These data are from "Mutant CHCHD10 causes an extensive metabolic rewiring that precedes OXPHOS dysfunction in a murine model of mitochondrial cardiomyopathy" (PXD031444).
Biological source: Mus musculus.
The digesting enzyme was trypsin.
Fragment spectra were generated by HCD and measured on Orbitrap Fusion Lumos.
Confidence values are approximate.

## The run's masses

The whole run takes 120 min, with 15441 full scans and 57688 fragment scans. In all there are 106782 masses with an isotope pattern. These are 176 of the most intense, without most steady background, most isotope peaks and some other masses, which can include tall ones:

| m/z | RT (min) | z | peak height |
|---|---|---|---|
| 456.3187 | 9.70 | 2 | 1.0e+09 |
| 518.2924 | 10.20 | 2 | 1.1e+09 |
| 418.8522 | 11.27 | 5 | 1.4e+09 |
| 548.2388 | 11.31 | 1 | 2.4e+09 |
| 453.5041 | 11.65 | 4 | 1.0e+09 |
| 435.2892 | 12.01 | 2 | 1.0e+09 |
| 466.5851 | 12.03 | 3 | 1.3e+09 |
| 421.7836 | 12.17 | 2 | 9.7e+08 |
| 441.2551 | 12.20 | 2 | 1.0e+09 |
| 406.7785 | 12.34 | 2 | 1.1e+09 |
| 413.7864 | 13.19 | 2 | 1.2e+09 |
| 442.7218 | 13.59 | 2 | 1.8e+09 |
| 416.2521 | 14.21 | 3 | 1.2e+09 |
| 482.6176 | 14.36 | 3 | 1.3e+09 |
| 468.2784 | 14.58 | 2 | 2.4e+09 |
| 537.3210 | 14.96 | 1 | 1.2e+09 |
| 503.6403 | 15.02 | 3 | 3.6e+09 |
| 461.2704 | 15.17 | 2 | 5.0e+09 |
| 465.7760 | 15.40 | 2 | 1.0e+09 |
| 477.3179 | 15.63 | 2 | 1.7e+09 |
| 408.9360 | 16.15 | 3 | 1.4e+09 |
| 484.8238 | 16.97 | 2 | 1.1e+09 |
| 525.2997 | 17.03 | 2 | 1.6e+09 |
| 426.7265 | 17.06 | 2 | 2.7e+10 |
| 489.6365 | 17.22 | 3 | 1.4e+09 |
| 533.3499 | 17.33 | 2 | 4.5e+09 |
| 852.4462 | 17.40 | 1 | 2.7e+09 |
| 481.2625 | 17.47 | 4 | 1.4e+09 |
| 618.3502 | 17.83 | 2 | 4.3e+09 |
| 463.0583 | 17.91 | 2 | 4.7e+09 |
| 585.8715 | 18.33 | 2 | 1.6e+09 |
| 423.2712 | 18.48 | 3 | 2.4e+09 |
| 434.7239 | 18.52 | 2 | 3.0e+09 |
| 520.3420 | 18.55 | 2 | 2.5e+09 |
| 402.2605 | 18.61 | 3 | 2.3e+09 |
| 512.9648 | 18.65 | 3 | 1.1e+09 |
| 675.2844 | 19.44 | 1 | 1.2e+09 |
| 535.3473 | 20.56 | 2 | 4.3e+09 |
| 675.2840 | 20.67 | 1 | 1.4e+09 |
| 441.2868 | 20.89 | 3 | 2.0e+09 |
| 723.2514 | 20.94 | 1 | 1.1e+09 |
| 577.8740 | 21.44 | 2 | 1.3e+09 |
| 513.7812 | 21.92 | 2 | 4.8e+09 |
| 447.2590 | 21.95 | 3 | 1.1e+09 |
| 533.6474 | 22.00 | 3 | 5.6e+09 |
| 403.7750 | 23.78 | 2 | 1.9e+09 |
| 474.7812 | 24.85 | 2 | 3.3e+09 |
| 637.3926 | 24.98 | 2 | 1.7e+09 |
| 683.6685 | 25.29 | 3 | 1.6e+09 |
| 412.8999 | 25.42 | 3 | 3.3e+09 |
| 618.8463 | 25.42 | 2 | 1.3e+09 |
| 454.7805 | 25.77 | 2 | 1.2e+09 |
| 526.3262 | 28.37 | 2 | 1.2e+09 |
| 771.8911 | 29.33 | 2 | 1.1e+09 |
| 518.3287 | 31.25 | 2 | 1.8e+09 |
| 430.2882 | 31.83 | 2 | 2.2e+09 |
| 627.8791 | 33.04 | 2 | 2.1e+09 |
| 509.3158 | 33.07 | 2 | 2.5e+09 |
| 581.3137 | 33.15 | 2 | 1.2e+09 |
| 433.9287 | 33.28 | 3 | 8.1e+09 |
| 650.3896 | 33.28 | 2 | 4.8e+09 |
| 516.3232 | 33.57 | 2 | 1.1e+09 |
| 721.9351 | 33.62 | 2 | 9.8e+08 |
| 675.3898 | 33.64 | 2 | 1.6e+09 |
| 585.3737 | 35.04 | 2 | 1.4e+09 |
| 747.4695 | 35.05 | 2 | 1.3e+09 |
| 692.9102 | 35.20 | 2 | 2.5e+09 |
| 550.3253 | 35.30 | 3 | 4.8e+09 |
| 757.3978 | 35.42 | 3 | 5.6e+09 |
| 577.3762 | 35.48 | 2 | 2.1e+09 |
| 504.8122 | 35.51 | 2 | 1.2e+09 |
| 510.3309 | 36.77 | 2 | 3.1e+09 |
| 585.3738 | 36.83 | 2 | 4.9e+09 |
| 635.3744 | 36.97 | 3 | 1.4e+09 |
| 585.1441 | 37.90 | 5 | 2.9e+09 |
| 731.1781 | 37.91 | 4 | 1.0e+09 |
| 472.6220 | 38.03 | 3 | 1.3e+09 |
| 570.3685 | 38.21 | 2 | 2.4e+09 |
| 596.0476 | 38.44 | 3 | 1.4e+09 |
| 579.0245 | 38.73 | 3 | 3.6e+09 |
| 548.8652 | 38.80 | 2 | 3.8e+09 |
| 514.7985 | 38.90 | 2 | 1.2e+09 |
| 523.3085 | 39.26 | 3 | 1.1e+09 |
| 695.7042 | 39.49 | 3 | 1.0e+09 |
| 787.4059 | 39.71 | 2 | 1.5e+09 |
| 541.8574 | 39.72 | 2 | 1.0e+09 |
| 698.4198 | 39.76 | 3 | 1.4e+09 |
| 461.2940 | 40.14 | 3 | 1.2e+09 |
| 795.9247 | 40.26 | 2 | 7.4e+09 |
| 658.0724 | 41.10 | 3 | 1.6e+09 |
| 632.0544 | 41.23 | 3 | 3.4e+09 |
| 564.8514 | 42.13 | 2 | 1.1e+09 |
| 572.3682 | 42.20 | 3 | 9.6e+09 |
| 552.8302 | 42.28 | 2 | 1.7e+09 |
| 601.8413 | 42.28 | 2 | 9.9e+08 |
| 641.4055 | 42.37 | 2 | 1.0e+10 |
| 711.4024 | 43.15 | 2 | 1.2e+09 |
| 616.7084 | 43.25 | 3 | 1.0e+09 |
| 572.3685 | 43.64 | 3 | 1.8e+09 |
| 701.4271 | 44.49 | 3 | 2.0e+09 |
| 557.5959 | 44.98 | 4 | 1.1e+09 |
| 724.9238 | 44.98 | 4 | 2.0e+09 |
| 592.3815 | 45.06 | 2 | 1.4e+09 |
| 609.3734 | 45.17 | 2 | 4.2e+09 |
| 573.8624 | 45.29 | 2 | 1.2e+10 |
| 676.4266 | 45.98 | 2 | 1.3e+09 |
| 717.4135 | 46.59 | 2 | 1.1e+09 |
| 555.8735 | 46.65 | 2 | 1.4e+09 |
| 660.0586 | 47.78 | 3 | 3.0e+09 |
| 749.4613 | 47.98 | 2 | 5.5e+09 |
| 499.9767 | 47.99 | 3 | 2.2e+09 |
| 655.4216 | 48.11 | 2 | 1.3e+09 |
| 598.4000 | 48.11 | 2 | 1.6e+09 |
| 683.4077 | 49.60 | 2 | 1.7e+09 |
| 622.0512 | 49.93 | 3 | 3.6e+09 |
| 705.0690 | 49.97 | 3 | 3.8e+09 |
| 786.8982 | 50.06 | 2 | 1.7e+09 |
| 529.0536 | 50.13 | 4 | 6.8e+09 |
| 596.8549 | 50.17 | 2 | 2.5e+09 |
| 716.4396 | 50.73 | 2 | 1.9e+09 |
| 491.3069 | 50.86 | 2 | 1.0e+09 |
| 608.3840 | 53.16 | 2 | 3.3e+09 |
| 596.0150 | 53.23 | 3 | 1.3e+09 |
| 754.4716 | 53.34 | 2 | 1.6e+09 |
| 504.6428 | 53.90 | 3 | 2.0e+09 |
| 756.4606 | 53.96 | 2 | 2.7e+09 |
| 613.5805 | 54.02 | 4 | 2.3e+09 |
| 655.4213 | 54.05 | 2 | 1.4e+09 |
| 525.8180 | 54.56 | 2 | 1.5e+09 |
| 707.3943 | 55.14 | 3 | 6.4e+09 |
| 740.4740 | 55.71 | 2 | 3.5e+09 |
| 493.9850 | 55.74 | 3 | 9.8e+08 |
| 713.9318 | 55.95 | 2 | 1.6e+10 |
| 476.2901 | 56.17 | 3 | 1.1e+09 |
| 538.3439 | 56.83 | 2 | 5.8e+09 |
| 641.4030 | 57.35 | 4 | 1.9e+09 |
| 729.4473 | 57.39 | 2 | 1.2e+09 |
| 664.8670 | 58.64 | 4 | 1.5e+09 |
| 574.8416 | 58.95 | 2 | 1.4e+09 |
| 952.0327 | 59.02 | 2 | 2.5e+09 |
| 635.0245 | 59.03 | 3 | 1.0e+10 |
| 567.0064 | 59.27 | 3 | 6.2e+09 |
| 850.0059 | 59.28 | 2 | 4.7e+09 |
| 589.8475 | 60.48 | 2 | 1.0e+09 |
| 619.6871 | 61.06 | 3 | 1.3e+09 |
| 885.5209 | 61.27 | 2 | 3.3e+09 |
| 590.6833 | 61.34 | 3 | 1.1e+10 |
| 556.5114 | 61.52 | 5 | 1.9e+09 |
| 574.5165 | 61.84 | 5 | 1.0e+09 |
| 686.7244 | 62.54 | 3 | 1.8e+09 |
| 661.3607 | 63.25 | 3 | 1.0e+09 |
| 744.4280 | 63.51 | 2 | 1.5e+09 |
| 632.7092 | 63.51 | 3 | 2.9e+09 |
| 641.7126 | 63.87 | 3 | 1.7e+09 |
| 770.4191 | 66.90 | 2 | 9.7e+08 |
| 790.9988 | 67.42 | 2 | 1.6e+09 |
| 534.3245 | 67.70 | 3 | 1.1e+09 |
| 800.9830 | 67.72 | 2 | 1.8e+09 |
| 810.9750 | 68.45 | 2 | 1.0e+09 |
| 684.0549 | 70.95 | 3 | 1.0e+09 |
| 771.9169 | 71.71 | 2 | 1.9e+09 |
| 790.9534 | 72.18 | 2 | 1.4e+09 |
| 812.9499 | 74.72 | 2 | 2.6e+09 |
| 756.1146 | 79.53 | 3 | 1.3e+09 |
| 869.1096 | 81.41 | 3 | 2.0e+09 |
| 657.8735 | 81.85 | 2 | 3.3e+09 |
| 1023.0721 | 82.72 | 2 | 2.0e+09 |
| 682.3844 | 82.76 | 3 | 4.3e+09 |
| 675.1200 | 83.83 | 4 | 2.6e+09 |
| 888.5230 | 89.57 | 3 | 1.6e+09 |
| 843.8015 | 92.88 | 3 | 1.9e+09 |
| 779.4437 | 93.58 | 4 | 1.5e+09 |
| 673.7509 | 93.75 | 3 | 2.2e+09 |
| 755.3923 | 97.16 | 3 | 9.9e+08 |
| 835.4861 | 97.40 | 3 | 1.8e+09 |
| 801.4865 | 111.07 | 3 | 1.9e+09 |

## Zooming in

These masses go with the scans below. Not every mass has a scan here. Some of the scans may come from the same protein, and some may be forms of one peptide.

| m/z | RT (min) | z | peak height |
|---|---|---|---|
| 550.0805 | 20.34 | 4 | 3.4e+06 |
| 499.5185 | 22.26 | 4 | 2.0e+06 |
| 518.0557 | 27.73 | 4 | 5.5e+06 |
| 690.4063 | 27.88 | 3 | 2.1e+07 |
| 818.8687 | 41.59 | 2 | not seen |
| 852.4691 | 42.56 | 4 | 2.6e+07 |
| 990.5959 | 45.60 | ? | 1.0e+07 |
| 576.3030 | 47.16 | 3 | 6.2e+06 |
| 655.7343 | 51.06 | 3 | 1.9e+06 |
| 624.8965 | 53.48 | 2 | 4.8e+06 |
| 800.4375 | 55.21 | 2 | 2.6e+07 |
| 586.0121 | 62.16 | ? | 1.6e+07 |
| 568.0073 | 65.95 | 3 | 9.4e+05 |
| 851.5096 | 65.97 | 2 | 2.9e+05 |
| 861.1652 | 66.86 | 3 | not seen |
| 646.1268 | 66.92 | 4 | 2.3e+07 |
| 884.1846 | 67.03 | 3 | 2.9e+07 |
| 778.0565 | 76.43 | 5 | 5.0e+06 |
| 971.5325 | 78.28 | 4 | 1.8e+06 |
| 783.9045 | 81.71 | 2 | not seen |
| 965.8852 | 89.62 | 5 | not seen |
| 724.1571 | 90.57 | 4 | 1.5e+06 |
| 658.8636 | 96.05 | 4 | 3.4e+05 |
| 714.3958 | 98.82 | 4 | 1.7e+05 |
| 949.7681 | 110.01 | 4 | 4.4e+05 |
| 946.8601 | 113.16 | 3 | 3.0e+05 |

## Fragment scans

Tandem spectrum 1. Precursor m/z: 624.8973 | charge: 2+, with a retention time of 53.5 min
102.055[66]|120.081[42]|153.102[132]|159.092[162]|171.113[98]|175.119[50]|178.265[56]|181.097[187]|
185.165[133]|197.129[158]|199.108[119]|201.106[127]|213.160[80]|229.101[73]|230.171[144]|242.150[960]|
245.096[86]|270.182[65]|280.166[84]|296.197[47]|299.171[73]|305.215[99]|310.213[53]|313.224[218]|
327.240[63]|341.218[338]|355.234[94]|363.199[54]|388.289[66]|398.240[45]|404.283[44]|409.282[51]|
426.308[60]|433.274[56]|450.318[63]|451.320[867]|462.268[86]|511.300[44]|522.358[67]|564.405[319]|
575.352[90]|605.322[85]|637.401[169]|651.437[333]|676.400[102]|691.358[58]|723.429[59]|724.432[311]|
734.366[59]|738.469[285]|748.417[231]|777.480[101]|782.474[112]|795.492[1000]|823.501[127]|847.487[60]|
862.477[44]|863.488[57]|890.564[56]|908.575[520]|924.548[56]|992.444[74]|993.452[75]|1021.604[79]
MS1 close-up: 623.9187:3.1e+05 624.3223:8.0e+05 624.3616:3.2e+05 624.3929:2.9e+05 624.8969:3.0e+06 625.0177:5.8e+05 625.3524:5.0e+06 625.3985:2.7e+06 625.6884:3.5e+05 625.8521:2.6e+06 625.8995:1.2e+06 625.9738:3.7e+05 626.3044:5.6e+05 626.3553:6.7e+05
Peak labels: 451.320 y1 +K[+304.2071], 564.405 y2 +L, 651.437 y3 +S, 738.469 y4 +S, 795.492 y5 +G, 908.575 y6 +L, 242.150 b3 +GAL, 341.218 b4 +V, 777.480 y5-H2O, 890.564 y6-H2O, 313.224 a4, 171.113 int(LG), 185.165 int(LV-CO), 213.160 int(LV), 270.182 int(VLG), 305.215 cleaved tag
Potential peptides:
#1 GALVLGSSLK[+304.2071] (99%)
Protein: Glycogenin-1 (Gyg1, Q9R062)

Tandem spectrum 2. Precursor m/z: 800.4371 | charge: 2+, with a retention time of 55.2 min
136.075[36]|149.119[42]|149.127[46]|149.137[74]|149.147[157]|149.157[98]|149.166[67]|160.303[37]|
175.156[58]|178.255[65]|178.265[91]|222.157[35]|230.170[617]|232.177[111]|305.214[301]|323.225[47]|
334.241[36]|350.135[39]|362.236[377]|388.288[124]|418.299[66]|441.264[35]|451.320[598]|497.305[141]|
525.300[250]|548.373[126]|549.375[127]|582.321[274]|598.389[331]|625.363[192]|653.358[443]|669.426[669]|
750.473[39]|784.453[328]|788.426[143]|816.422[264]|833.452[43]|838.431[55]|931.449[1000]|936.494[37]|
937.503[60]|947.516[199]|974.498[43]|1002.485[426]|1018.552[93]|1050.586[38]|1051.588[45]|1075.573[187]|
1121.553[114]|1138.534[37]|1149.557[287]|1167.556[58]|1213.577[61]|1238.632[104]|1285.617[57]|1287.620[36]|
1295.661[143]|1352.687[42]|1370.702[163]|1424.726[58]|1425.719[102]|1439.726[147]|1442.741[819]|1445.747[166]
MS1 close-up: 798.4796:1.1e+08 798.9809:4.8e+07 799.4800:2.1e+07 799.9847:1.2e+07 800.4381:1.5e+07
Peak labels: 451.320 y1 +K[+304.2071], 598.389 y2 +F, 669.426 y3 +A, 784.453 y4 +D, 947.516 y5 +Y, 1018.552 y6 +A, 1075.573 y7 +G, 1238.632 y8 +Y, 362.236 b1 +[+304.2071]-G, 525.300 b2 +Y, 582.321 b3 +G, 653.358 b4 +A, 816.422 b5 +Y, 931.449 b6 +D, 1002.485 b7 +A, 1149.557 b8 +F, 334.241 a1, 497.305 a2, 625.363 a4, 788.426 a5, 1121.553 a8, 350.135 int(AYD), 136.075 Y immonium, 305.214 cleaved tag
Potential peptides:
#1 [+304.2071]-GYGAYDAFK[+304.2071] (99%)
Protein: Eukaryotic translation initiation factor 2 subunit 1 (Eif2s1, Q6ZWX6)

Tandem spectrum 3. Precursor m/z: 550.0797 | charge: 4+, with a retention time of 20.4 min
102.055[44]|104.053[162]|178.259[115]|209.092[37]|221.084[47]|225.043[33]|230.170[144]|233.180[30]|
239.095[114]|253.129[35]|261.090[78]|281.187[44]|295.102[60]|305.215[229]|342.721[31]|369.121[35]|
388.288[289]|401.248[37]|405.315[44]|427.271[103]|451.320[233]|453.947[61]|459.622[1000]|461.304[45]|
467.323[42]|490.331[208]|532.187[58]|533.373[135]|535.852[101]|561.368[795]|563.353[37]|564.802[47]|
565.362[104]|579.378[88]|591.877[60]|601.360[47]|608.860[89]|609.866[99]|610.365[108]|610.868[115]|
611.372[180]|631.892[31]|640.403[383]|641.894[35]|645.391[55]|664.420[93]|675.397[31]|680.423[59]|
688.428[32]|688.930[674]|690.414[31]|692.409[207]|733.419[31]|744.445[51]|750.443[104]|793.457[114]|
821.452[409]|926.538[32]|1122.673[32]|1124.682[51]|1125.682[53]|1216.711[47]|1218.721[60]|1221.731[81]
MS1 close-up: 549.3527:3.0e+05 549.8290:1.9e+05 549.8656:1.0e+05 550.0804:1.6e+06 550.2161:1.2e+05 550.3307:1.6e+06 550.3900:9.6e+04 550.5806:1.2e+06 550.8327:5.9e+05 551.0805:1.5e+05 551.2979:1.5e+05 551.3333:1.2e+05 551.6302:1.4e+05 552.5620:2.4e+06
Peak labels: 451.320 y1 +K[+304.2071], 579.378 y2 +Q, 750.443 y4 +GN, 591.877 y5++ +K[+304.2071], 640.403 y6++ +P, 427.271 y6+++, 688.930 y7++ +P, 459.622 y7+++, 490.331 b2 +K[+304.2071]G, 561.368 b3 +A, 281.187 b3++, 692.409 b4 +M, 821.452 b5 +E, 733.419 y4-NH3, 631.892 y6-NH3++, 680.423 y7-NH3++, 405.315 a1, 533.373 a3, 793.457 a5, 261.090 int(ME), 926.538 int(PPK[+304.2071]GNQ), 102.055 E immonium, 104.053 M immonium, 305.215 cleaved tag
Potential peptides:
#1 K[+304.2071]GAMEPPK[+304.2071]GNQK[+304.2071] (95%)
Protein: Myomesin-1 (Myom1, Q62234)

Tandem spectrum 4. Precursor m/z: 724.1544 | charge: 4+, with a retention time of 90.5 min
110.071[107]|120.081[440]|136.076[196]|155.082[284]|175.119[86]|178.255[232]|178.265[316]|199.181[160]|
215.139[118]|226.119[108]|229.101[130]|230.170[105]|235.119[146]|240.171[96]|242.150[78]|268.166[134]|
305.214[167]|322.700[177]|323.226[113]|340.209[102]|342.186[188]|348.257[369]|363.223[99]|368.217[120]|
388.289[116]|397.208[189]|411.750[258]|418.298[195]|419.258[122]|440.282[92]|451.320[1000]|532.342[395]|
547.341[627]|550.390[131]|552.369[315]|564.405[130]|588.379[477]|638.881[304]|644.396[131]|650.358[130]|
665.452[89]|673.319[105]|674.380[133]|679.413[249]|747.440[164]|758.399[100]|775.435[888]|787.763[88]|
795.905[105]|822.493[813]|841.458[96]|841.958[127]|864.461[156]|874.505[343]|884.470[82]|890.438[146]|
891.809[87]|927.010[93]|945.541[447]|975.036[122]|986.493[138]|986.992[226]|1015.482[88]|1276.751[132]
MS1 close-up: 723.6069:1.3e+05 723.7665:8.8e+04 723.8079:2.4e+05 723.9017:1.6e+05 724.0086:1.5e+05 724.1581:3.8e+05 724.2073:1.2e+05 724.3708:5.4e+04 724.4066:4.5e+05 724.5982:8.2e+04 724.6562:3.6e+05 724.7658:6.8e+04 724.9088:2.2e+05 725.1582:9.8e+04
Peak labels: 451.320 y1 +K[+304.2071], 588.379 y2 +H, 363.223 y3++ +H, 822.493 y4 +P, 411.750 y4++, 1276.751 y8, 638.881 y8++, 841.458 y11++ +EFE, 975.036 y14++ +PGI, 650.358 y14+++, 418.298 b1 +[+304.2071]-I, 547.341 b2 +E, 644.396 b3 +P, 775.435 b4 +M, 874.505 b5 +V, 945.541 b6 +A, 747.440 a4, 155.082 int(PG), 226.119 int(APG), 229.101 int(PM), 235.119 int(PH), 268.166 int(VAP), 342.186 int(PML), 397.208 int(PGIE), 673.319 int(PGIEFE), 110.071 H immonium, 120.081 F immonium, 305.214 cleaved tag, 841.958 y11++ M+1
Potential peptides:
#1 [+304.2071]-IEPMVAPGIEFEPMLIPHHK[+304.2071] (99%)
Protein: Triacylglycerol hydrolase DDHD2 (Ddhd2, Q80Y98)

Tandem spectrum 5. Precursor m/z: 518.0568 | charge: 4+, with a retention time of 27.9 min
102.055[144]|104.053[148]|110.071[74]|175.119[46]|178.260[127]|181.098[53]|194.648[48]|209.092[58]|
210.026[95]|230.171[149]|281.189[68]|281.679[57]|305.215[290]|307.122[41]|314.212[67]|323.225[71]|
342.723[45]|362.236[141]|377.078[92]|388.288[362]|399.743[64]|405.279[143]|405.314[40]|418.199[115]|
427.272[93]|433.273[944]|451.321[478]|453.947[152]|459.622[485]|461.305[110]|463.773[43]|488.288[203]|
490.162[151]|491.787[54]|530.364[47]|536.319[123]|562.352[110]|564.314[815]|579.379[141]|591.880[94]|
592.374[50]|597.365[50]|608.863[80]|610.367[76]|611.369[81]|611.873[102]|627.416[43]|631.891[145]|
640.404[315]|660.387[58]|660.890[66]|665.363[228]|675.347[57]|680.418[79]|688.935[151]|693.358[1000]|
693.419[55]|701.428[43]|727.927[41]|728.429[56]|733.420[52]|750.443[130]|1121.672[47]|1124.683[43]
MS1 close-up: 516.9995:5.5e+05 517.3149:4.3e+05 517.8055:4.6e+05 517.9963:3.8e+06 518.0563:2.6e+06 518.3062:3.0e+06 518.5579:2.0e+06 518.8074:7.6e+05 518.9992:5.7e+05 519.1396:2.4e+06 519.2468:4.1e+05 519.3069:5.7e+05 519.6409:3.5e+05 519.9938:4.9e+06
Against scan 3, the neutral mass is about 128.09 Da lighter. The peaks in common include scan 3's y1, y2, y4, y5++, y6++, y6+++, y7++ and y7+++. Shifted by that mass: scan 3's b2 to 362.236 (b1 here), b3 to 433.273 (b2 here), b4 to 564.314 (b3 here), b5 to 693.358 (b4 here).
Peak labels: 451.321 y1 +K[+304.2071], 579.379 y2 +Q, 693.419 y3 +N, 750.443 y4 +G, 591.880 y5++ +K[+304.2071], 640.404 y6++ +P, 427.272 y6+++, 688.935 y7++ +P, 459.622 y7+++, 362.236 b1 +[+304.2071]-G, 433.273 b2 +A, 564.314 b3 +M, 693.358 b4 +E, 660.387 b7++ +PPK[+304.2071], 562.352 y2-NH3, 281.679 y2-NH3++, 733.420 y4-NH3, 631.891 y6-NH3++, 680.418 y7-NH3++, 675.347 b4-H2O, 405.279 a2, 536.319 a3, 665.363 a4, 530.364 int(PK[+304.2071]), 627.416 int(PPK[+304.2071]), 701.428 int(PK[+304.2071]GN), 102.055 E immonium, 104.053 M immonium, 305.215 cleaved tag, 660.890 b7++ M+1
Potential peptides:
#1 [+304.2071]-GAMEPPK[+304.2071]GNQK[+304.2071] (99%)
Protein: Myomesin-1 (Myom1, Q62234)

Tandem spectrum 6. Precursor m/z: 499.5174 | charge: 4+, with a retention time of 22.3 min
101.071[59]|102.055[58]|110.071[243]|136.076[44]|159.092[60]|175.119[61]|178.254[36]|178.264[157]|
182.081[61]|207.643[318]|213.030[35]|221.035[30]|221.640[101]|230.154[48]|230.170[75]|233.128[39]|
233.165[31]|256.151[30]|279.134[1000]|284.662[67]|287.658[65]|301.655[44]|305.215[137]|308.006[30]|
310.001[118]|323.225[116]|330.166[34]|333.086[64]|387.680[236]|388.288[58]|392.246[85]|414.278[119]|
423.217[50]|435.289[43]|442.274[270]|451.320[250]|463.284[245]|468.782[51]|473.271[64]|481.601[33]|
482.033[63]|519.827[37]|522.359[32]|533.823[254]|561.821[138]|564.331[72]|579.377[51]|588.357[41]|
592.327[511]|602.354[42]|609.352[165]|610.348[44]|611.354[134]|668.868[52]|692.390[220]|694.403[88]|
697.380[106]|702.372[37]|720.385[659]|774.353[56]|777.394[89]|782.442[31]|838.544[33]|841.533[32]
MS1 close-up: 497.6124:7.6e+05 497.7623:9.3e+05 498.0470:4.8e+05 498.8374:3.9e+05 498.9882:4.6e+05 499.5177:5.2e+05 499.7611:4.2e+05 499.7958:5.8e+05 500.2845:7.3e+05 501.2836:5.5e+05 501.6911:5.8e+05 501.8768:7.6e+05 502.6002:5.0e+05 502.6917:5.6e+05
Peak labels: 175.119 y1 +R, 468.782 y5++, 561.821 y6++ +W, 611.354 y7++ +V, 668.868 y8++ +D, 697.380 y9++ +G, 777.394 y10++ +C[+57.0215], 442.274 b1 +[+304.2071]-H, 221.640 b1++, 301.655 b2++ +C[+57.0215], 330.166 b3++ +G, 774.353 b4 +D, 387.680 b4++, 602.354 y7-H2O++, 414.278 a1, 333.086 int(C[+57.0215]GD), 110.071 H immonium, 159.092 W immonium, 305.215 cleaved tag
Potential peptides:
#1 [+304.2071]-HC[+57.0215]GDVWNTNK[+304.2071]R (99%)
Protein: Coiled-coil domain-containing protein 127 (Ccdc127, Q3TC33)

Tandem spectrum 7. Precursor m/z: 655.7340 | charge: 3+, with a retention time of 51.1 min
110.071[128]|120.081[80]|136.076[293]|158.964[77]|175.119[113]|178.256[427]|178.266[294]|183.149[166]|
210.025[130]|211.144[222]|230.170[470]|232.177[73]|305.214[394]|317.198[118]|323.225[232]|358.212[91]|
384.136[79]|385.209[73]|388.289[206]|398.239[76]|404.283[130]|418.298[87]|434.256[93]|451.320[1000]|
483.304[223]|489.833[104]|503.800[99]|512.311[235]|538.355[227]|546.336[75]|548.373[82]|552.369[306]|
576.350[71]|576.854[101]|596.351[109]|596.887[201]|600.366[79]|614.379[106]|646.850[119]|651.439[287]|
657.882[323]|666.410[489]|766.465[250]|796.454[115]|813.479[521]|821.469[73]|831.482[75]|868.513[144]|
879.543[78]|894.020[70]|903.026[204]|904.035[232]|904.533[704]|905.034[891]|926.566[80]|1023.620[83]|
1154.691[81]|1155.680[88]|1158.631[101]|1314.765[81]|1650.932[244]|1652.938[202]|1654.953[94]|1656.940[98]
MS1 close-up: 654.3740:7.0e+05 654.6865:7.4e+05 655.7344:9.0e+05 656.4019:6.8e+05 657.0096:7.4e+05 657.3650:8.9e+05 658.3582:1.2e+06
Peak labels: 451.320 y1 +K[+304.2071], 538.355 y2 +S, 651.439 y3 +L, 766.465 y4 +D, 879.543 y5 +I, 434.256 b1 +[+304.2071]-E, 600.366 b5++, 1314.765 b6 +D, 657.882 b6++, 136.076 Y immonium, 305.214 cleaved tag
Potential peptides:
#1 [+304.2071]-EK[+304.2071]GYIDLSK[+304.2071] (99%)
Protein: Eukaryotic translation initiation factor 2 subunit 1 (Eif2s1, Q6ZWX6)

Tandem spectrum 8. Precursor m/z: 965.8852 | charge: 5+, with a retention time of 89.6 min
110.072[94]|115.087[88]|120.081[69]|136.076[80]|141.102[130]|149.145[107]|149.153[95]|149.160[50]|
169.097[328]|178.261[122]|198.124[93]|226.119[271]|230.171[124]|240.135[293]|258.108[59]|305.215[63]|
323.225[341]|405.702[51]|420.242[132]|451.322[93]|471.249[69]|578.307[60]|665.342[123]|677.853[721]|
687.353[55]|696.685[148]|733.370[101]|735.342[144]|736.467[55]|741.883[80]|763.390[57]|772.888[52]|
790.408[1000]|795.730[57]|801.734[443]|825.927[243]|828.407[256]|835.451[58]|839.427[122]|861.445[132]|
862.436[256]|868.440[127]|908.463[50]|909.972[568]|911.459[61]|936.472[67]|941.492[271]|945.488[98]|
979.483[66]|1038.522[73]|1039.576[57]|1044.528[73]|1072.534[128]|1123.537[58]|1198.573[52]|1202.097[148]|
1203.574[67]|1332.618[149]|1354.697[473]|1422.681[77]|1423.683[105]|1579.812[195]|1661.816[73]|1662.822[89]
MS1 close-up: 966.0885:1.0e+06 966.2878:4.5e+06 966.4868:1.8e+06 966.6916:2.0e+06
Peak labels: 736.467 y3 +K[+304.2071]ER, 420.242 b1 +[+304.2071]-D, 578.307 b3 +AS, 665.342 b4 +S, 828.407 b5 +Y, 941.492 b6 +L, 1072.534 b7 +M, 1203.574 b8 +M, 1332.618 b9 +E, 735.342 b10++ +H, 110.072 H immonium, 120.081 F immonium, 136.076 Y immonium, 305.215 cleaved tag
Potential peptides:
#1 [+304.2071]-DASSYLMMEHVSGALSDLSFGEAPAAPQPSM[+15.9949]SSEERK[+304.2071]ER with an M+3 precursor (60%)
#2 [+304.2071]-DASSYLMMEHVSGALSDLSFGEAP[+15.9949]AAPQPSMSSEERK[+304.2071]ER with an M+3 precursor (5%)
#3 [+304.2071]-DASSYLMMEHVSGALSDLSFGEAPAAP[+15.9949]QPSMSSEERK[+304.2071]ER with an M+3 precursor (5%)
#4 [+304.2071]-DASSYLMMEHVSGALSDLSFGEAPAAPQP[+15.9949]SMSSEERK[+304.2071]ER with an M+3 precursor (5%)
Protein: Glycogenin-1 (Gyg1, Q9R062), if the peptide is right

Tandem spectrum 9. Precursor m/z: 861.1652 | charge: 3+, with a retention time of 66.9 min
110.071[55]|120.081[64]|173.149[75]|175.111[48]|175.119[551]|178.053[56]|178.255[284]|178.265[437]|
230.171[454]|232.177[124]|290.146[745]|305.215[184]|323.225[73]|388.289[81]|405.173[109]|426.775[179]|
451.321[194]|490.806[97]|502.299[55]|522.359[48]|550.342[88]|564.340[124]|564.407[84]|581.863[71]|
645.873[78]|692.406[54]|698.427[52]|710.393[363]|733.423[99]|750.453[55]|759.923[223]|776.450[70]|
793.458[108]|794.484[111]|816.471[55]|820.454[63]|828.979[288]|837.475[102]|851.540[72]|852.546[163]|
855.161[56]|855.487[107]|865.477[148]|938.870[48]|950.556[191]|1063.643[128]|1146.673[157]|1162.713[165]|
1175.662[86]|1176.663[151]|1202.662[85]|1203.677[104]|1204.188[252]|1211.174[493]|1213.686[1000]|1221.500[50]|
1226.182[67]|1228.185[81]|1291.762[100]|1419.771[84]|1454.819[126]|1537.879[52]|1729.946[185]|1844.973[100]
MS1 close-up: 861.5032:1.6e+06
Peak labels: 175.119 y1 +R, 290.146 y2 +D, 405.173 y3 +D, 837.475 y4 +K[+304.2071], 950.556 y5 +L, 1063.643 y6 +I, 1162.713 y7 +V, 581.863 y7++, 1291.762 y8 +E, 1454.819 y9 +Y, 1729.946 y12 +AGF, 865.477 y12++, 1844.973 y13 +D, 852.546 b2 +[+304.2071]-K[+304.2071]D, 426.775 b2++, 490.806 b4++ +AG, 564.340 b5++ +F, 645.873 b6++ +Y, 1419.771 b7 +E, 710.393 b7++, 759.923 b8++ +V, 816.471 b9++ +I, 1146.673 b12++ +LK[+304.2071]D, 1204.188 b13++ +D, 820.454 y4-NH3, 855.161 precursor-H2O+++, 855.487 precursor-NH3+++, 776.450 int(LK[+304.2071]DD), 120.081 F immonium, 305.215 cleaved tag
Potential peptides:
#1 [+304.2071]-K[+304.2071]DAGFYEVILK[+304.2071]DDR (99%)
Protein: Myomesin-1 (Myom1, Q62234)

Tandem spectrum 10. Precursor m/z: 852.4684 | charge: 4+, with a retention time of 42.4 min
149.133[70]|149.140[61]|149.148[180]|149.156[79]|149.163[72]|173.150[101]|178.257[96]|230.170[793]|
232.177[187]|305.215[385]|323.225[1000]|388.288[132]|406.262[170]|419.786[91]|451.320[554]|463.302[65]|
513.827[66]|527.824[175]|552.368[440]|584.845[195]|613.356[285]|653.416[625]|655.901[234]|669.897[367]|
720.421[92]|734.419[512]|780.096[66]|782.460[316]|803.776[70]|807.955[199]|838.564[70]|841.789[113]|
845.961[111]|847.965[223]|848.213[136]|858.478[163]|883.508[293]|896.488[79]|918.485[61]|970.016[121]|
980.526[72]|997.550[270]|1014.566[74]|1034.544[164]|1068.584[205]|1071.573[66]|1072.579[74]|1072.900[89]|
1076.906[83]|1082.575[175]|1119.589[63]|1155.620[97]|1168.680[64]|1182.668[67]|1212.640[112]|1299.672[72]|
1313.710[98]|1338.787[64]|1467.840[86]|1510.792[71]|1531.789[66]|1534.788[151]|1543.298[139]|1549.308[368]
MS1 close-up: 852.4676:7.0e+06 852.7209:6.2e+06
Peak labels: 451.320 y1 +K[+304.2071], 463.302 y5-NH3++, 847.965 precursor-H2O++++, 848.213 precursor-NH3++++, 305.215 cleaved tag
Potential peptides:
#1 [+304.2071]-GSSRSTPC[+57.0215]FC[+57.0215]VNRPFIFFIQHIK[+304.2071] (25%)

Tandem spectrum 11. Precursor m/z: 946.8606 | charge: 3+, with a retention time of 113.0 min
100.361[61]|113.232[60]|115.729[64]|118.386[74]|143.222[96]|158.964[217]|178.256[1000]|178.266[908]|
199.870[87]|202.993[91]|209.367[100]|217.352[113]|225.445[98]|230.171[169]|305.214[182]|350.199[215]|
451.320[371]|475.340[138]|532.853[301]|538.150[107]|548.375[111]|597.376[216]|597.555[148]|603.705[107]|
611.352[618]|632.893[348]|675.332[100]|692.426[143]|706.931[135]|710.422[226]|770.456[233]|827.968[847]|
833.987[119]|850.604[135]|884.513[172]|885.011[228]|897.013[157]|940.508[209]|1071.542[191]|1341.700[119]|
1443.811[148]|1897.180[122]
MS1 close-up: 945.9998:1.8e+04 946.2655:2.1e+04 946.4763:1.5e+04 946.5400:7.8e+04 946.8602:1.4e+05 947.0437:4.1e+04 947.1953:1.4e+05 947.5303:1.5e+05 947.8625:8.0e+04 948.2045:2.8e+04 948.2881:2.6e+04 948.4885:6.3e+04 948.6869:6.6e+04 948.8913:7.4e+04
Peak labels: 451.320 y1 +K[+304.2071], 611.352 y2 +C[+57.0215], 710.422 y3 +V, 940.508 y5 +TE, 1071.542 y6 +M, 850.604 b2 +[+304.2071]-K[+304.2071]L, 475.340 b3++ +V, 532.853 b4++ +D, 597.376 b5++ +E, 632.893 b6++ +A, 770.456 b8++ +FQ, 827.968 b9++ +D, 884.513 b10++ +L, 305.214 cleaved tag, 885.011 b10++ M+1
Potential peptides:
#1 [+304.2071]-K[+304.2071]LVDEAFQDLMTEVC[+57.0215]K[+304.2071] (99%)
Protein: Myomesin-1 (Myom1, Q62234)

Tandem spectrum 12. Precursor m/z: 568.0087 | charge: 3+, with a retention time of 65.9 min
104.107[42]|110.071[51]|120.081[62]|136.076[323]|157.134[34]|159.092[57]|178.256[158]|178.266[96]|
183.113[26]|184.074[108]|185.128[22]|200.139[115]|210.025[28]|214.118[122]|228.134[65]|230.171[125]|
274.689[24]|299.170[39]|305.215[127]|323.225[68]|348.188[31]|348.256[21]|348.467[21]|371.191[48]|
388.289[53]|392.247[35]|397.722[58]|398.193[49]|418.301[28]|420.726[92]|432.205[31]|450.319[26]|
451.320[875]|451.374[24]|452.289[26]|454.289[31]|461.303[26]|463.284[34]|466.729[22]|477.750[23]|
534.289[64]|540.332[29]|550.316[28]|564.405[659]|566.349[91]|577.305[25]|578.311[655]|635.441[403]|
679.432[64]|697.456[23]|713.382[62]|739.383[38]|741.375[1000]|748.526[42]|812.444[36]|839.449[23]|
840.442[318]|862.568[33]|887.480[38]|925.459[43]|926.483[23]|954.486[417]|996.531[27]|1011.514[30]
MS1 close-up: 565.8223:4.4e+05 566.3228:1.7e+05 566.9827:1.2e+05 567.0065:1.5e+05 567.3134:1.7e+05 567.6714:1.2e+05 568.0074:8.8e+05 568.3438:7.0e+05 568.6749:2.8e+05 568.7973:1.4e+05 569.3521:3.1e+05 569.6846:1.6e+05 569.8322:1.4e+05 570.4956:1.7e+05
Peak labels: 451.320 y1 +K[+304.2071], 564.405 y2 +L, 635.441 y3 +A, 748.526 y4 +L, 862.568 y5 +N, 392.247 b1 +[+304.2071]-S, 463.284 b2 +A, 578.311 b3 +D, 741.375 b4 +Y, 840.442 b5 +V, 954.486 b6 +N, 550.316 a3, 713.382 a4, 812.444 a5, 157.134 int(LA-CO), 185.128 int(LA), 200.139 int(NL-CO), 214.118 int(VN), 228.134 int(NL), 299.170 int(NLA), 136.076 Y immonium, 305.215 cleaved tag
Potential peptides:
#1 [+304.2071]-SADYVNLALK[+304.2071] (99%)
Protein: Neurexin-1 (Nrxn1, Q9CS84) (or a close relative)

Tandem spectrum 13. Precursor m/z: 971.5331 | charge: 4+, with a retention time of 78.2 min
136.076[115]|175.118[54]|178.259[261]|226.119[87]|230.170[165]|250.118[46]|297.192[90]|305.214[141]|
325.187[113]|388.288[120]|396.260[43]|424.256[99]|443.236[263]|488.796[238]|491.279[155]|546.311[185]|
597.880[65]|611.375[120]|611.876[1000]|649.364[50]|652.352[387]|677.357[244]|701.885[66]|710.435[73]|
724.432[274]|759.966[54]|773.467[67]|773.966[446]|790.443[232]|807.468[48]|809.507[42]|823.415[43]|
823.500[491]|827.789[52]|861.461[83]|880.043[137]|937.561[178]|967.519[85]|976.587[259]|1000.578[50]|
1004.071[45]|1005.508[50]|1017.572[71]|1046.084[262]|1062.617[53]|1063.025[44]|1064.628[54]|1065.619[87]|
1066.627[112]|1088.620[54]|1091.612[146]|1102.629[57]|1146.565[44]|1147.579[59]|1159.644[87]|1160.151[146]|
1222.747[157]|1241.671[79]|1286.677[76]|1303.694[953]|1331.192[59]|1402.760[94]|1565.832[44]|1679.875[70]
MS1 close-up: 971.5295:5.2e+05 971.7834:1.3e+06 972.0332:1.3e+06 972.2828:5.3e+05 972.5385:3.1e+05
Peak labels: 175.118 y1 +R, 443.236 y4 +PNG, 976.587 y6 +TK[+304.2071], 488.796 y6++, 1091.612 y7 +D, 546.311 y7++, 1303.694 y9 +PD, 652.352 y9++, 1402.760 y10 +V, 701.885 y10++, 1565.832 y11 +Y, 1679.875 y12 +N, 1005.508 y15++ +C[+57.0215]GI, 1063.025 y16++ +D, 1331.192 y22++, 491.279 b2 +[+304.2071]-GE, 677.357 b3 +W, 790.443 b4 +I, 1222.747 b5 +K[+304.2071], 611.876 b5++, 724.432 b8++ +PGA, 773.966 b9++ +V, 823.500 b10++ +V, 880.043 b11++ +I, 937.561 b12++ +D, 1017.572 b13++ +C[+57.0215], 1046.084 b14++ +G, 1102.629 b15++ +I, 1159.644 b16++ +N, 1286.677 y9-NH3, 649.364 a3, 226.119 int(PGA), 325.187 int(PGAV), 424.256 int(PGAVV), 861.461 int(PDDTK[+304.2071]), 136.076 Y immonium, 305.214 cleaved tag, 1160.151 b16++ M+1
Potential peptides:
#1 [+304.2071]-GEWIK[+304.2071]PGAVVIDC[+57.0215]GINYVPDDTK[+304.2071]PNGR (99%)
Protein: C-1-tetrahydrofolate synthase, cytoplasmic (Mthfd1, Q922D8)

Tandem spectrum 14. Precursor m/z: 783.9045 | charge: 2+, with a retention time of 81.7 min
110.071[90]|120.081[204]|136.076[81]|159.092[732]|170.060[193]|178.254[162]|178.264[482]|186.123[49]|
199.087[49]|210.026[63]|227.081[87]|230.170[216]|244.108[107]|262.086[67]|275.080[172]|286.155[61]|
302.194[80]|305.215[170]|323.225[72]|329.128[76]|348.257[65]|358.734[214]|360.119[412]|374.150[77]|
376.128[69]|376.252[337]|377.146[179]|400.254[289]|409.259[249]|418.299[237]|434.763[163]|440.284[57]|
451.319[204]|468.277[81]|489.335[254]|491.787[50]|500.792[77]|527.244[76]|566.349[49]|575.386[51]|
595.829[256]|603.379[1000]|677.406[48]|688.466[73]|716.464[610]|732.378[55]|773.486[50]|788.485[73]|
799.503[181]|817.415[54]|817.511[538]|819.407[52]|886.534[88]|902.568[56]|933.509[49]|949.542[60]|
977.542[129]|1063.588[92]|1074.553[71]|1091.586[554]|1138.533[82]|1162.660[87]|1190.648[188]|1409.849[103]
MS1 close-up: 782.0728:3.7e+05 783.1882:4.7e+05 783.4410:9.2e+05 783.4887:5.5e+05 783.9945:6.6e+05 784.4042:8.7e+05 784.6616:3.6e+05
Peak labels: 377.146 y3 +WGD, 376.252 b1 +[+304.2071]-A, 489.335 b2 +L, 603.379 b3 +N, 716.464 b4 +L, 817.511 b5 +T, 977.542 b6 +C[+57.0215], 1091.586 b7 +N, 1190.648 b8 +V, 799.503 b5-H2O, 1074.553 b7-NH3, 348.257 a1, 575.386 a3, 688.466 a4, 949.542 a6, 1063.588 a7, 1162.660 a8, 244.108 int(WG), 262.086 int(TC[+57.0215]), 275.080 int(C[+57.0215]N), 286.155 int(VW), 374.150 int(C[+57.0215]NV), 376.128 int(TC[+57.0215]N), 159.092 W immonium, 305.215 cleaved tag
Potential peptides:
#1 [+304.2071]-ALNLTC[+57.0215]NVWGD (90%)
Protein: Myomesin-1 (Myom1, Q62234)

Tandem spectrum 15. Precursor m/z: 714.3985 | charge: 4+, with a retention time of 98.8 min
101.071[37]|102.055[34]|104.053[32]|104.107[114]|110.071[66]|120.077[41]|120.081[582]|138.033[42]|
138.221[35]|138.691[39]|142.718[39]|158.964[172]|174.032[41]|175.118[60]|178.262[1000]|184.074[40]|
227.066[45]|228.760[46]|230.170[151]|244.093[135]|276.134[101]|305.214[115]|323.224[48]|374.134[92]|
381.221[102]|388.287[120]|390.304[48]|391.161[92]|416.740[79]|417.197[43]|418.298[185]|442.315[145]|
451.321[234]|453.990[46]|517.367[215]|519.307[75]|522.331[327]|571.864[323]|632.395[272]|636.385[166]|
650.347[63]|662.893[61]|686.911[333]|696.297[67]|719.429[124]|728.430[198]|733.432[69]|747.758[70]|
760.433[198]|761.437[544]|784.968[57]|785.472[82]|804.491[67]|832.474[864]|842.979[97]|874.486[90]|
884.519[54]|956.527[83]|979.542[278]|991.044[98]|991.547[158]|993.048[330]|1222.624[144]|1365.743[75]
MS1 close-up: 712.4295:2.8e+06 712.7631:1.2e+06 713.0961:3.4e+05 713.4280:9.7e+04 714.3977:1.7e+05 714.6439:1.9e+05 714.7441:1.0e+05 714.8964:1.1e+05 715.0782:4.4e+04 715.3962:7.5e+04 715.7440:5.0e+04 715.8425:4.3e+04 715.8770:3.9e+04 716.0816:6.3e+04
Peak labels: 451.321 y1 +K[+304.2071], 442.315 y2++ +K[+304.2071], 522.331 y3++ +C[+57.0215], 571.864 y4++ +V, 636.385 y5++ +E, 686.911 y6++ +T, 760.433 y7++ +M[+15.9949], 874.486 y9++ +DL, 418.298 b1 +[+304.2071]-L, 517.367 b2 +V, 632.395 b3 +D, 761.437 b4 +E, 832.474 b5 +A, 979.542 b6 +F, 1222.624 b8 +QD, 728.430 y7-CH4SO++, 390.304 a1, 244.093 int(QD), 276.134 int(FQ), 391.161 int(FQD), 101.071 Q immonium, 102.055 E immonium, 104.053 M immonium, 120.081 F immonium, 305.214 cleaved tag
Potential peptides:
#1 [+304.2071]-LVDEAFQDLM[+15.9949]TEVC[+57.0215]K[+304.2071]K[+304.2071] (90%)
Protein: Myomesin-1 (Myom1, Q62234)

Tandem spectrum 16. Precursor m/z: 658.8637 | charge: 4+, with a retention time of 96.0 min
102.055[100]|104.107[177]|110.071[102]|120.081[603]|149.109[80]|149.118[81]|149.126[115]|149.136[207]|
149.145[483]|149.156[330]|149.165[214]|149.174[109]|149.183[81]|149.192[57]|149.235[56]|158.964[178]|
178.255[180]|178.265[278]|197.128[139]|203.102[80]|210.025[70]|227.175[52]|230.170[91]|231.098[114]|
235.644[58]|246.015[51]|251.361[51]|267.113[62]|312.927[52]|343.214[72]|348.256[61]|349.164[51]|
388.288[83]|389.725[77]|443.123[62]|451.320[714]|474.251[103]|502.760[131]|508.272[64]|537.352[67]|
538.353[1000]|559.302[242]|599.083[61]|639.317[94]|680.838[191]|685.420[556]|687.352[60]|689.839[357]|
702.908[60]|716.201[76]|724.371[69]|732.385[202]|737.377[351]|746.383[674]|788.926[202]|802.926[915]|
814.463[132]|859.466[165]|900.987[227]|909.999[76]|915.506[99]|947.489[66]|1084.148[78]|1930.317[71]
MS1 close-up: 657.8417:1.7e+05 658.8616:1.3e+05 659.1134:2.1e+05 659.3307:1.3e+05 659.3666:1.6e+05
Peak labels: 451.320 y1 +K[+304.2071], 538.353 y2 +S, 685.420 y3 +F, 343.214 y3++, 814.463 y4 +E, 915.506 y5 +T, 900.987 y13++, 947.489 b5, 474.251 b5++, 502.760 b6++ +G, 559.302 b7++ +I, 639.317 b8++ +C[+57.0215], 689.839 b9++ +T, 746.383 b10++ +L, 802.926 b11++ +L, 859.466 b12++ +I, 909.999 b13++ +T, 680.838 b9-H2O++, 737.377 b10-H2O++, 203.102 int(TE-CO), 227.175 int(LL), 231.098 int(TE), 102.055 E immonium, 110.071 H immonium, 120.081 F immonium
Potential peptides:
#1 HDFK[+304.2071]DGIC[+57.0215]TLLITEFSK[+304.2071] (99%)
Protein: Myomesin-1 (Myom1, Q62234)

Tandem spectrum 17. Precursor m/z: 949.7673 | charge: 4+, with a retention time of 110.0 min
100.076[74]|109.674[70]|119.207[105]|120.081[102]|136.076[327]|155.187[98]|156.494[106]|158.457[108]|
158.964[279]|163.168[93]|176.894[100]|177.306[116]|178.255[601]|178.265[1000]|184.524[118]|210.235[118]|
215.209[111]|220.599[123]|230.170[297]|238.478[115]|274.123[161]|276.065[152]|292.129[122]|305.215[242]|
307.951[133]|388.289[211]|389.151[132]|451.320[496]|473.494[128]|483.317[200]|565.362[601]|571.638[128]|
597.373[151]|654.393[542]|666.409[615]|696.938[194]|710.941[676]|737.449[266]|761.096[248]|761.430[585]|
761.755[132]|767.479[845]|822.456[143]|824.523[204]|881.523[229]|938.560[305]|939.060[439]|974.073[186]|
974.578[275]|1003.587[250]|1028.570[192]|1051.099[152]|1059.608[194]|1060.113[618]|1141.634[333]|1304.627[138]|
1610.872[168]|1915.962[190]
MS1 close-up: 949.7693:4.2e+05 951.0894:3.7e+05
Peak labels: 451.320 y1 +K[+304.2071], 565.362 y2 +N, 666.409 y3 +T, 737.449 y4 +A, 1028.570 y7 +FGS, 483.317 b3++ +[+304.2071]-DLK[+304.2071], 597.373 b5++ +VE, 654.393 b6++ +N, 710.941 b7++ +I, 767.479 b8++ +L, 938.560 b11++ +LND, 974.073 b12++ +A, 1059.608 b14++ +GN, 1051.099 b14-NH3++, 292.129 int(FGS), 389.151 int(LC[+57.0215]D), 120.081 F immonium, 136.076 Y immonium, 305.215 cleaved tag, 939.060 b11++ M+1, 974.578 b12++ M+1
Potential peptides:
#1 [+304.2071]-DLK[+304.2071]VENILLNDAGNYVLC[+57.0215]DFGSATNK[+304.2071] (99%)
Protein: BMP-2-inducible protein kinase (Bmp2k, Q91Z96)

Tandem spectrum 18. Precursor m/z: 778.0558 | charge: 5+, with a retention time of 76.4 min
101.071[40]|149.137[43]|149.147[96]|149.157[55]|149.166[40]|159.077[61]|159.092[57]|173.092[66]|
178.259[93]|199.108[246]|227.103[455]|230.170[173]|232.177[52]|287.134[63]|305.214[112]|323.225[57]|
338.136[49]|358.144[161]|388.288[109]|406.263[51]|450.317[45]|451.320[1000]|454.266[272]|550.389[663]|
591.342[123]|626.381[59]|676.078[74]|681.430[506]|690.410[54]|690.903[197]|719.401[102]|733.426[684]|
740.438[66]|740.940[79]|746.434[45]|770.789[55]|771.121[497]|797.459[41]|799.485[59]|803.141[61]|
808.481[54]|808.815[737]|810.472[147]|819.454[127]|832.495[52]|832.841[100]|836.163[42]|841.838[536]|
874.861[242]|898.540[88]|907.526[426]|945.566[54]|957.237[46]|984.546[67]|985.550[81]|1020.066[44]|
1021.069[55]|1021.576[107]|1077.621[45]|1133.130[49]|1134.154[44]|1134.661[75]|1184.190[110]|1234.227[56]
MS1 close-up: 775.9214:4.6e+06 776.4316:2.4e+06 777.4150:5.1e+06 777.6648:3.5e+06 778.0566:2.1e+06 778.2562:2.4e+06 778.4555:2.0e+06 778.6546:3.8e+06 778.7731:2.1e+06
Peak labels: 451.320 y1 +K[+304.2071], 550.389 y2 +V, 681.430 y3 +M, 810.472 y4 +E, 907.526 y5 +P, 454.266 y5++, 803.141 y17+++, 836.163 y18+++ +V, 406.263 b1 +[+304.2071]-T, 591.342 b3 +AN, 819.454 b5 +LD, 626.381 b6++ +K[+304.2071], 690.903 b7++ +E, 740.438 b8++ +V, 797.459 b9++ +N, 676.078 b10+++ +K[+304.2071], 733.426 b12+++ +GD, 771.121 b13+++ +I, 808.815 b14+++ +L, 841.838 b15+++ +V, 874.861 b16+++ +V, 898.540 b17+++ +A, 159.077 int(TG), 173.092 int(AT), 199.108 int(PE-CO), 227.103 int(PE), 287.134 int(TGQ), 358.144 int(PEM), 719.401 int(NK[+304.2071]GD), 101.071 Q immonium, 305.214 cleaved tag, 740.940 b8++ M+1
Potential peptides:
#1 [+304.2071]-TANLDK[+304.2071]EVNK[+304.2071]GDILVVATGQPEMVK[+304.2071] (99%)
Protein: C-1-tetrahydrofolate synthase, cytoplasmic (Mthfd1, Q922D8)

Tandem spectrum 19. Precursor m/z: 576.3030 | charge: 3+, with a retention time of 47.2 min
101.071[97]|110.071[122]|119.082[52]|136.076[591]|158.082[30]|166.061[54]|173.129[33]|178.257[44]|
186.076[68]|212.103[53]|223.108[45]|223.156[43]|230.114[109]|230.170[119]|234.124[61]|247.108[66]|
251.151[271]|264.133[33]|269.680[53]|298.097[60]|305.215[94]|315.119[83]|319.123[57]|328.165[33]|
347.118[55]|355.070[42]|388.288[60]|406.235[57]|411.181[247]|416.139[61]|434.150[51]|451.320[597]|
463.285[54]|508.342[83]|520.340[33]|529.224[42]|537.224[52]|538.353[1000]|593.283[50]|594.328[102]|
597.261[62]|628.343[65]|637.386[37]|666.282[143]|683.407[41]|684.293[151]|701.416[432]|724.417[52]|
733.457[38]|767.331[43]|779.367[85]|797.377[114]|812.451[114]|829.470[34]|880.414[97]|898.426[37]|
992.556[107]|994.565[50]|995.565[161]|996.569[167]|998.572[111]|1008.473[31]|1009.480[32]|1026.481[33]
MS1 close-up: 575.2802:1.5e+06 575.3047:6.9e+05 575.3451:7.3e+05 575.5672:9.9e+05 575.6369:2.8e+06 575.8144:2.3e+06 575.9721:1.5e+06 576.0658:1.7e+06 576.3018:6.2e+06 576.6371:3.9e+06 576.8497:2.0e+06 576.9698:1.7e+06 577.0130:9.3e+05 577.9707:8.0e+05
Peak labels: 451.320 y1 +K[+304.2071], 538.353 y2 +S, 269.680 y2++, 701.416 y3 +Y, 829.470 y4 +Q, 251.151 b2 +LH, 411.181 b3 +C[+57.0215], 597.261 b4 +W, 684.293 b5 +S, 797.377 b6 +L, 898.426 b7 +T, 1026.481 b8 +Q, 520.340 y2-H2O, 683.407 y3-H2O, 812.451 y4-NH3, 406.235 y4-H2O++, 666.282 b5-H2O, 779.367 b6-H2O, 880.414 b7-H2O, 1008.473 b8-H2O, 223.156 a2, 212.103 int(TQ-H2O), 230.114 int(TQ), 298.097 int(HC[+57.0215]), 319.123 int(C[+57.0215]W-CO), 347.118 int(C[+57.0215]W), 416.139 int(C[+57.0215]WS-H2O), 434.150 int(C[+57.0215]WS), 101.071 Q immonium, 110.071 H immonium, 136.076 Y immonium, 305.215 cleaved tag, 1009.480 b8-H2O M+1
Potential peptides:
#1 LHC[+57.0215]WSLTQYSK[+304.2071] (99%)
Protein: Glycogenin-1 (Gyg1, Q9R062)

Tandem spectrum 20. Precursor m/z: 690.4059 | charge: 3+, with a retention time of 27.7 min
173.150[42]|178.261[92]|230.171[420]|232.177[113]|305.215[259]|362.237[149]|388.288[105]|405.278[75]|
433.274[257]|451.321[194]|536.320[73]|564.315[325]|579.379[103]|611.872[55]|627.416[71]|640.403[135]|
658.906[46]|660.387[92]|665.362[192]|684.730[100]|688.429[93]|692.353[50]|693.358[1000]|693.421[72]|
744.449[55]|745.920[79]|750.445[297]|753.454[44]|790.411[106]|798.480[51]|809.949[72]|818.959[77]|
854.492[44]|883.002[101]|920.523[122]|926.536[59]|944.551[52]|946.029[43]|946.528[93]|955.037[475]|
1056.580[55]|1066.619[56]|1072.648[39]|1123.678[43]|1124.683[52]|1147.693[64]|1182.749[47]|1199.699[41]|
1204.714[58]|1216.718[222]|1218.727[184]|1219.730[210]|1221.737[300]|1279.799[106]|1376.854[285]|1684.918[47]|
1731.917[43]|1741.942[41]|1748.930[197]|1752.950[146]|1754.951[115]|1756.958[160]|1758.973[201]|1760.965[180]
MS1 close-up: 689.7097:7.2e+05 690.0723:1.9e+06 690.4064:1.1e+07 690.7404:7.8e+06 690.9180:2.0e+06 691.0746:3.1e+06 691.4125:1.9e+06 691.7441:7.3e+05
The same neutral mass as scan 5, in a different charge state and at about the same time. Recurring here: scan 5's b3, b4, b7++, y1, y2, y3, y4 and y6++.
Peak labels: 451.321 y1 +K[+304.2071], 579.379 y2 +Q, 693.421 y3 +N, 750.445 y4 +G, 1182.749 y5 +K[+304.2071], 1279.799 y6 +P, 640.403 y6++, 1376.854 y7 +P, 753.454 y8++ +E, 854.492 y10++ +AM, 362.237 b1 +[+304.2071]-G, 433.274 b2 +A, 564.315 b3 +M, 693.358 b4 +E, 790.411 b5 +P, 660.387 b7++ +PK[+304.2071], 745.920 b9++ +GN, 809.949 b10++ +Q, 744.449 y8-H2O++, 405.278 a2, 536.320 a3, 665.362 a4, 684.730 precursor-NH3+++, 627.416 int(PPK[+304.2071]), 798.480 int(PPK[+304.2071]GN), 926.536 int(PPK[+304.2071]GNQ), 305.215 cleaved tag
Potential peptides:
#1 [+304.2071]-GAMEPPK[+304.2071]GNQK[+304.2071] (99%)
Protein: Myomesin-1 (Myom1, Q62234)

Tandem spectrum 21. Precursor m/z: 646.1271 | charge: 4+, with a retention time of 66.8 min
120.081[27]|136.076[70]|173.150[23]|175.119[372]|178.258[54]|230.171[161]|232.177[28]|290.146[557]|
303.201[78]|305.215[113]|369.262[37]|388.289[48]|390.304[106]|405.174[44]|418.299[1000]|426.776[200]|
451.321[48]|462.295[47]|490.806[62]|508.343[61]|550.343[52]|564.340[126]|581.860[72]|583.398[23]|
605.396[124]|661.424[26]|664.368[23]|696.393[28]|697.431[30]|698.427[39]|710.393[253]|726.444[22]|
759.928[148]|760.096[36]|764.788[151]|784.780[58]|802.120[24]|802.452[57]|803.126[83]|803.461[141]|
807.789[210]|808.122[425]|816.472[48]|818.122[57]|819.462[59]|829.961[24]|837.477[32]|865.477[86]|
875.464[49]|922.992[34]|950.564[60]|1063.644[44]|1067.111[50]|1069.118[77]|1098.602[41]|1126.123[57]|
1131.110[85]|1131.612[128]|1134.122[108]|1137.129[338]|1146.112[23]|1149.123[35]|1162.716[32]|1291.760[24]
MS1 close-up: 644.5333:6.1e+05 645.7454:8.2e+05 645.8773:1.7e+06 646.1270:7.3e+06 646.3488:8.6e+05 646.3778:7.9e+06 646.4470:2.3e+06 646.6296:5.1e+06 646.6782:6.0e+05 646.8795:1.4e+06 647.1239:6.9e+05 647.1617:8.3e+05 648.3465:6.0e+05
Same neutral mass as scan 9, at another charge and at about the same time. The peaks in common include scan 9's y3, y4, y5, y6, y7, y7++, y8 and y12++.
Peak labels: 175.119 y1 +R, 290.146 y2 +D, 405.174 y3 +D, 837.477 y4 +K[+304.2071], 950.564 y5 +L, 1063.644 y6 +I, 1162.716 y7 +V, 581.860 y7++, 1291.760 y8 +E, 829.961 y11++ +GFY, 865.477 y12++ +A, 922.992 y13++ +D, 369.262 b1++ +[+304.2071]-K[+304.2071], 426.776 b2++ +D, 462.295 b3++ +A, 490.806 b4++ +G, 564.340 b5++ +F, 710.393 b7++ +YE, 759.928 b8++ +V, 816.472 b9++ +I, 726.444 b11+++ +LK[+304.2071], 764.788 b12+++ +D, 803.126 b13+++ +D, 819.462 y4-H2O, 661.424 int(LK[+304.2071]D), 120.081 F immonium, 136.076 Y immonium, 305.215 cleaved tag, 803.461 b13+++ M+1
Potential peptides:
#1 [+304.2071]-K[+304.2071]DAGFYEVILK[+304.2071]DDR (99%)
Protein: Myomesin-1 (Myom1, Q62234)

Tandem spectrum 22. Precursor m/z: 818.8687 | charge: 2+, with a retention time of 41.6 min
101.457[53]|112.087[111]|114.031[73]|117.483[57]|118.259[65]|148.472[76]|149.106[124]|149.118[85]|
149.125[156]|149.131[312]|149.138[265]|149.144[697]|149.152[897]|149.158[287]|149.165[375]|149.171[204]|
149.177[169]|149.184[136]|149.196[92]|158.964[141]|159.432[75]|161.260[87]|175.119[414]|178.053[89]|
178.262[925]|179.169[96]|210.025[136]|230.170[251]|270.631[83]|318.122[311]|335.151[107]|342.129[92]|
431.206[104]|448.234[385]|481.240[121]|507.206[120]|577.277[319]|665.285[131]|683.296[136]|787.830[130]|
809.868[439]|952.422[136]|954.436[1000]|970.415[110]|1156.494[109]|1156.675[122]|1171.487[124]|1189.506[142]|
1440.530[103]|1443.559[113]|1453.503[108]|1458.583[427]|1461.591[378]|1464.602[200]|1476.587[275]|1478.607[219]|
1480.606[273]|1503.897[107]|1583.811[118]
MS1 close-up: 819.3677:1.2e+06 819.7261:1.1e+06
Peak labels: none made
Potential peptides: no confident match

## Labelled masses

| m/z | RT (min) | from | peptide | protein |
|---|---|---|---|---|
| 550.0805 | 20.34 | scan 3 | K[+304.2071]GAMEPPK[+304.2071]GNQK[+304.2071] | Myom1 |
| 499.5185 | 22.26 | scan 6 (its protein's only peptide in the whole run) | [+304.2071]-HC[+57.0215]GDVWNTNK[+304.2071]R | Ccdc127 (rests on one peptide) |
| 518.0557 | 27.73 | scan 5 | [+304.2071]-GAMEPPK[+304.2071]GNQK[+304.2071] | Myom1 |
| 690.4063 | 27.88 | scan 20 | [+304.2071]-GAMEPPK[+304.2071]GNQK[+304.2071] | Myom1 |
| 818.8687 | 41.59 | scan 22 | not assigned | - |
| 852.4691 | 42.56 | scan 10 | [+304.2071]-GSSRSTPC[+57.0215]FC[+57.0215]VNRPFIFFIQHIK[+304.2071] (only a guess) | - |
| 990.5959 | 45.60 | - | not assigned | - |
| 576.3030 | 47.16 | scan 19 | LHC[+57.0215]WSLTQYSK[+304.2071] | Gyg1 |
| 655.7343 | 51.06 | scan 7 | [+304.2071]-EK[+304.2071]GYIDLSK[+304.2071] | Eif2s1 |
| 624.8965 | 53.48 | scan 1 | GALVLGSSLK[+304.2071] | Gyg1 |
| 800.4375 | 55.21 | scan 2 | [+304.2071]-GYGAYDAFK[+304.2071] | Eif2s1 |
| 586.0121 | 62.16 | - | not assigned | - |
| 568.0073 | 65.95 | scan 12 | [+304.2071]-SADYVNLALK[+304.2071] | Nrxn1 (or a close relative) |
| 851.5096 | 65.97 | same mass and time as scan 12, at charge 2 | [+304.2071]-SADYVNLALK[+304.2071] | Nrxn1 (or a close relative) |
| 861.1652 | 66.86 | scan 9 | [+304.2071]-K[+304.2071]DAGFYEVILK[+304.2071]DDR | Myom1 |
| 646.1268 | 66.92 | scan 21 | [+304.2071]-K[+304.2071]DAGFYEVILK[+304.2071]DDR | Myom1 |
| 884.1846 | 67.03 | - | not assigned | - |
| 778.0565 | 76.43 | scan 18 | [+304.2071]-TANLDK[+304.2071]EVNK[+304.2071]GDILVVATGQPEMVK[+304.2071] | Mthfd1 |
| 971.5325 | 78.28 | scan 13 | [+304.2071]-GEWIK[+304.2071]PGAVVIDC[+57.0215]GINYVPDDTK[+304.2071]PNGR | Mthfd1 |
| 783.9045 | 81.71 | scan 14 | [+304.2071]-ALNLTC[+57.0215]NVWGD | Myom1 |
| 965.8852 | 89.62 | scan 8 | [+304.2071]-DASSYLMMEHVSGALSDLSFGEAPAAPQPSM[+15.9949]SSEERK[+304.2071]ER with an M+3 precursor (uncertain) | Gyg1, if the peptide is right |
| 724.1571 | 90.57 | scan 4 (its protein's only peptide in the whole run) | [+304.2071]-IEPMVAPGIEFEPMLIPHHK[+304.2071] | Ddhd2 (rests on one peptide) |
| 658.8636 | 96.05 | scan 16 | HDFK[+304.2071]DGIC[+57.0215]TLLITEFSK[+304.2071] | Myom1 |
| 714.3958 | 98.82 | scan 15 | [+304.2071]-LVDEAFQDLM[+15.9949]TEVC[+57.0215]K[+304.2071]K[+304.2071] | Myom1 |
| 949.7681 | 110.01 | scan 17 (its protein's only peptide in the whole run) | [+304.2071]-DLK[+304.2071]VENILLNDAGNYVLC[+57.0215]DFGSATNK[+304.2071] | Bmp2k (rests on one peptide) |
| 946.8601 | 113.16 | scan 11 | [+304.2071]-K[+304.2071]LVDEAFQDLMTEVC[+57.0215]K[+304.2071] | Myom1 |

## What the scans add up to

- Scans 1 and 19: 2 peptides of Glycogenin-1 (Gyg1, Q9R062). These scans cover residues 18-27 and 87-97 of its 333 residues. Scan 8 may belong here too.
- Scans 2 and 7: 2 peptides of Eukaryotic translation initiation factor 2 subunit 1 (Eif2s1, Q6ZWX6). These scans cover residues 79-87 and 146-154 of its 315 residues.
- Scans 3, 5, 9, 11, 14, 15, 16, 20 and 21: 7 peptides of Myomesin-1 (Myom1, Q62234). These scans cover residues 1386-1416, 1424-1440, 1571-1581 and 1654-1665 of its 1667 residues.
- Scans 13 and 18: 2 peptides of C-1-tetrahydrofolate synthase, cytoplasmic (Mthfd1, Q922D8). These scans cover residues 199-250 of its 935 residues.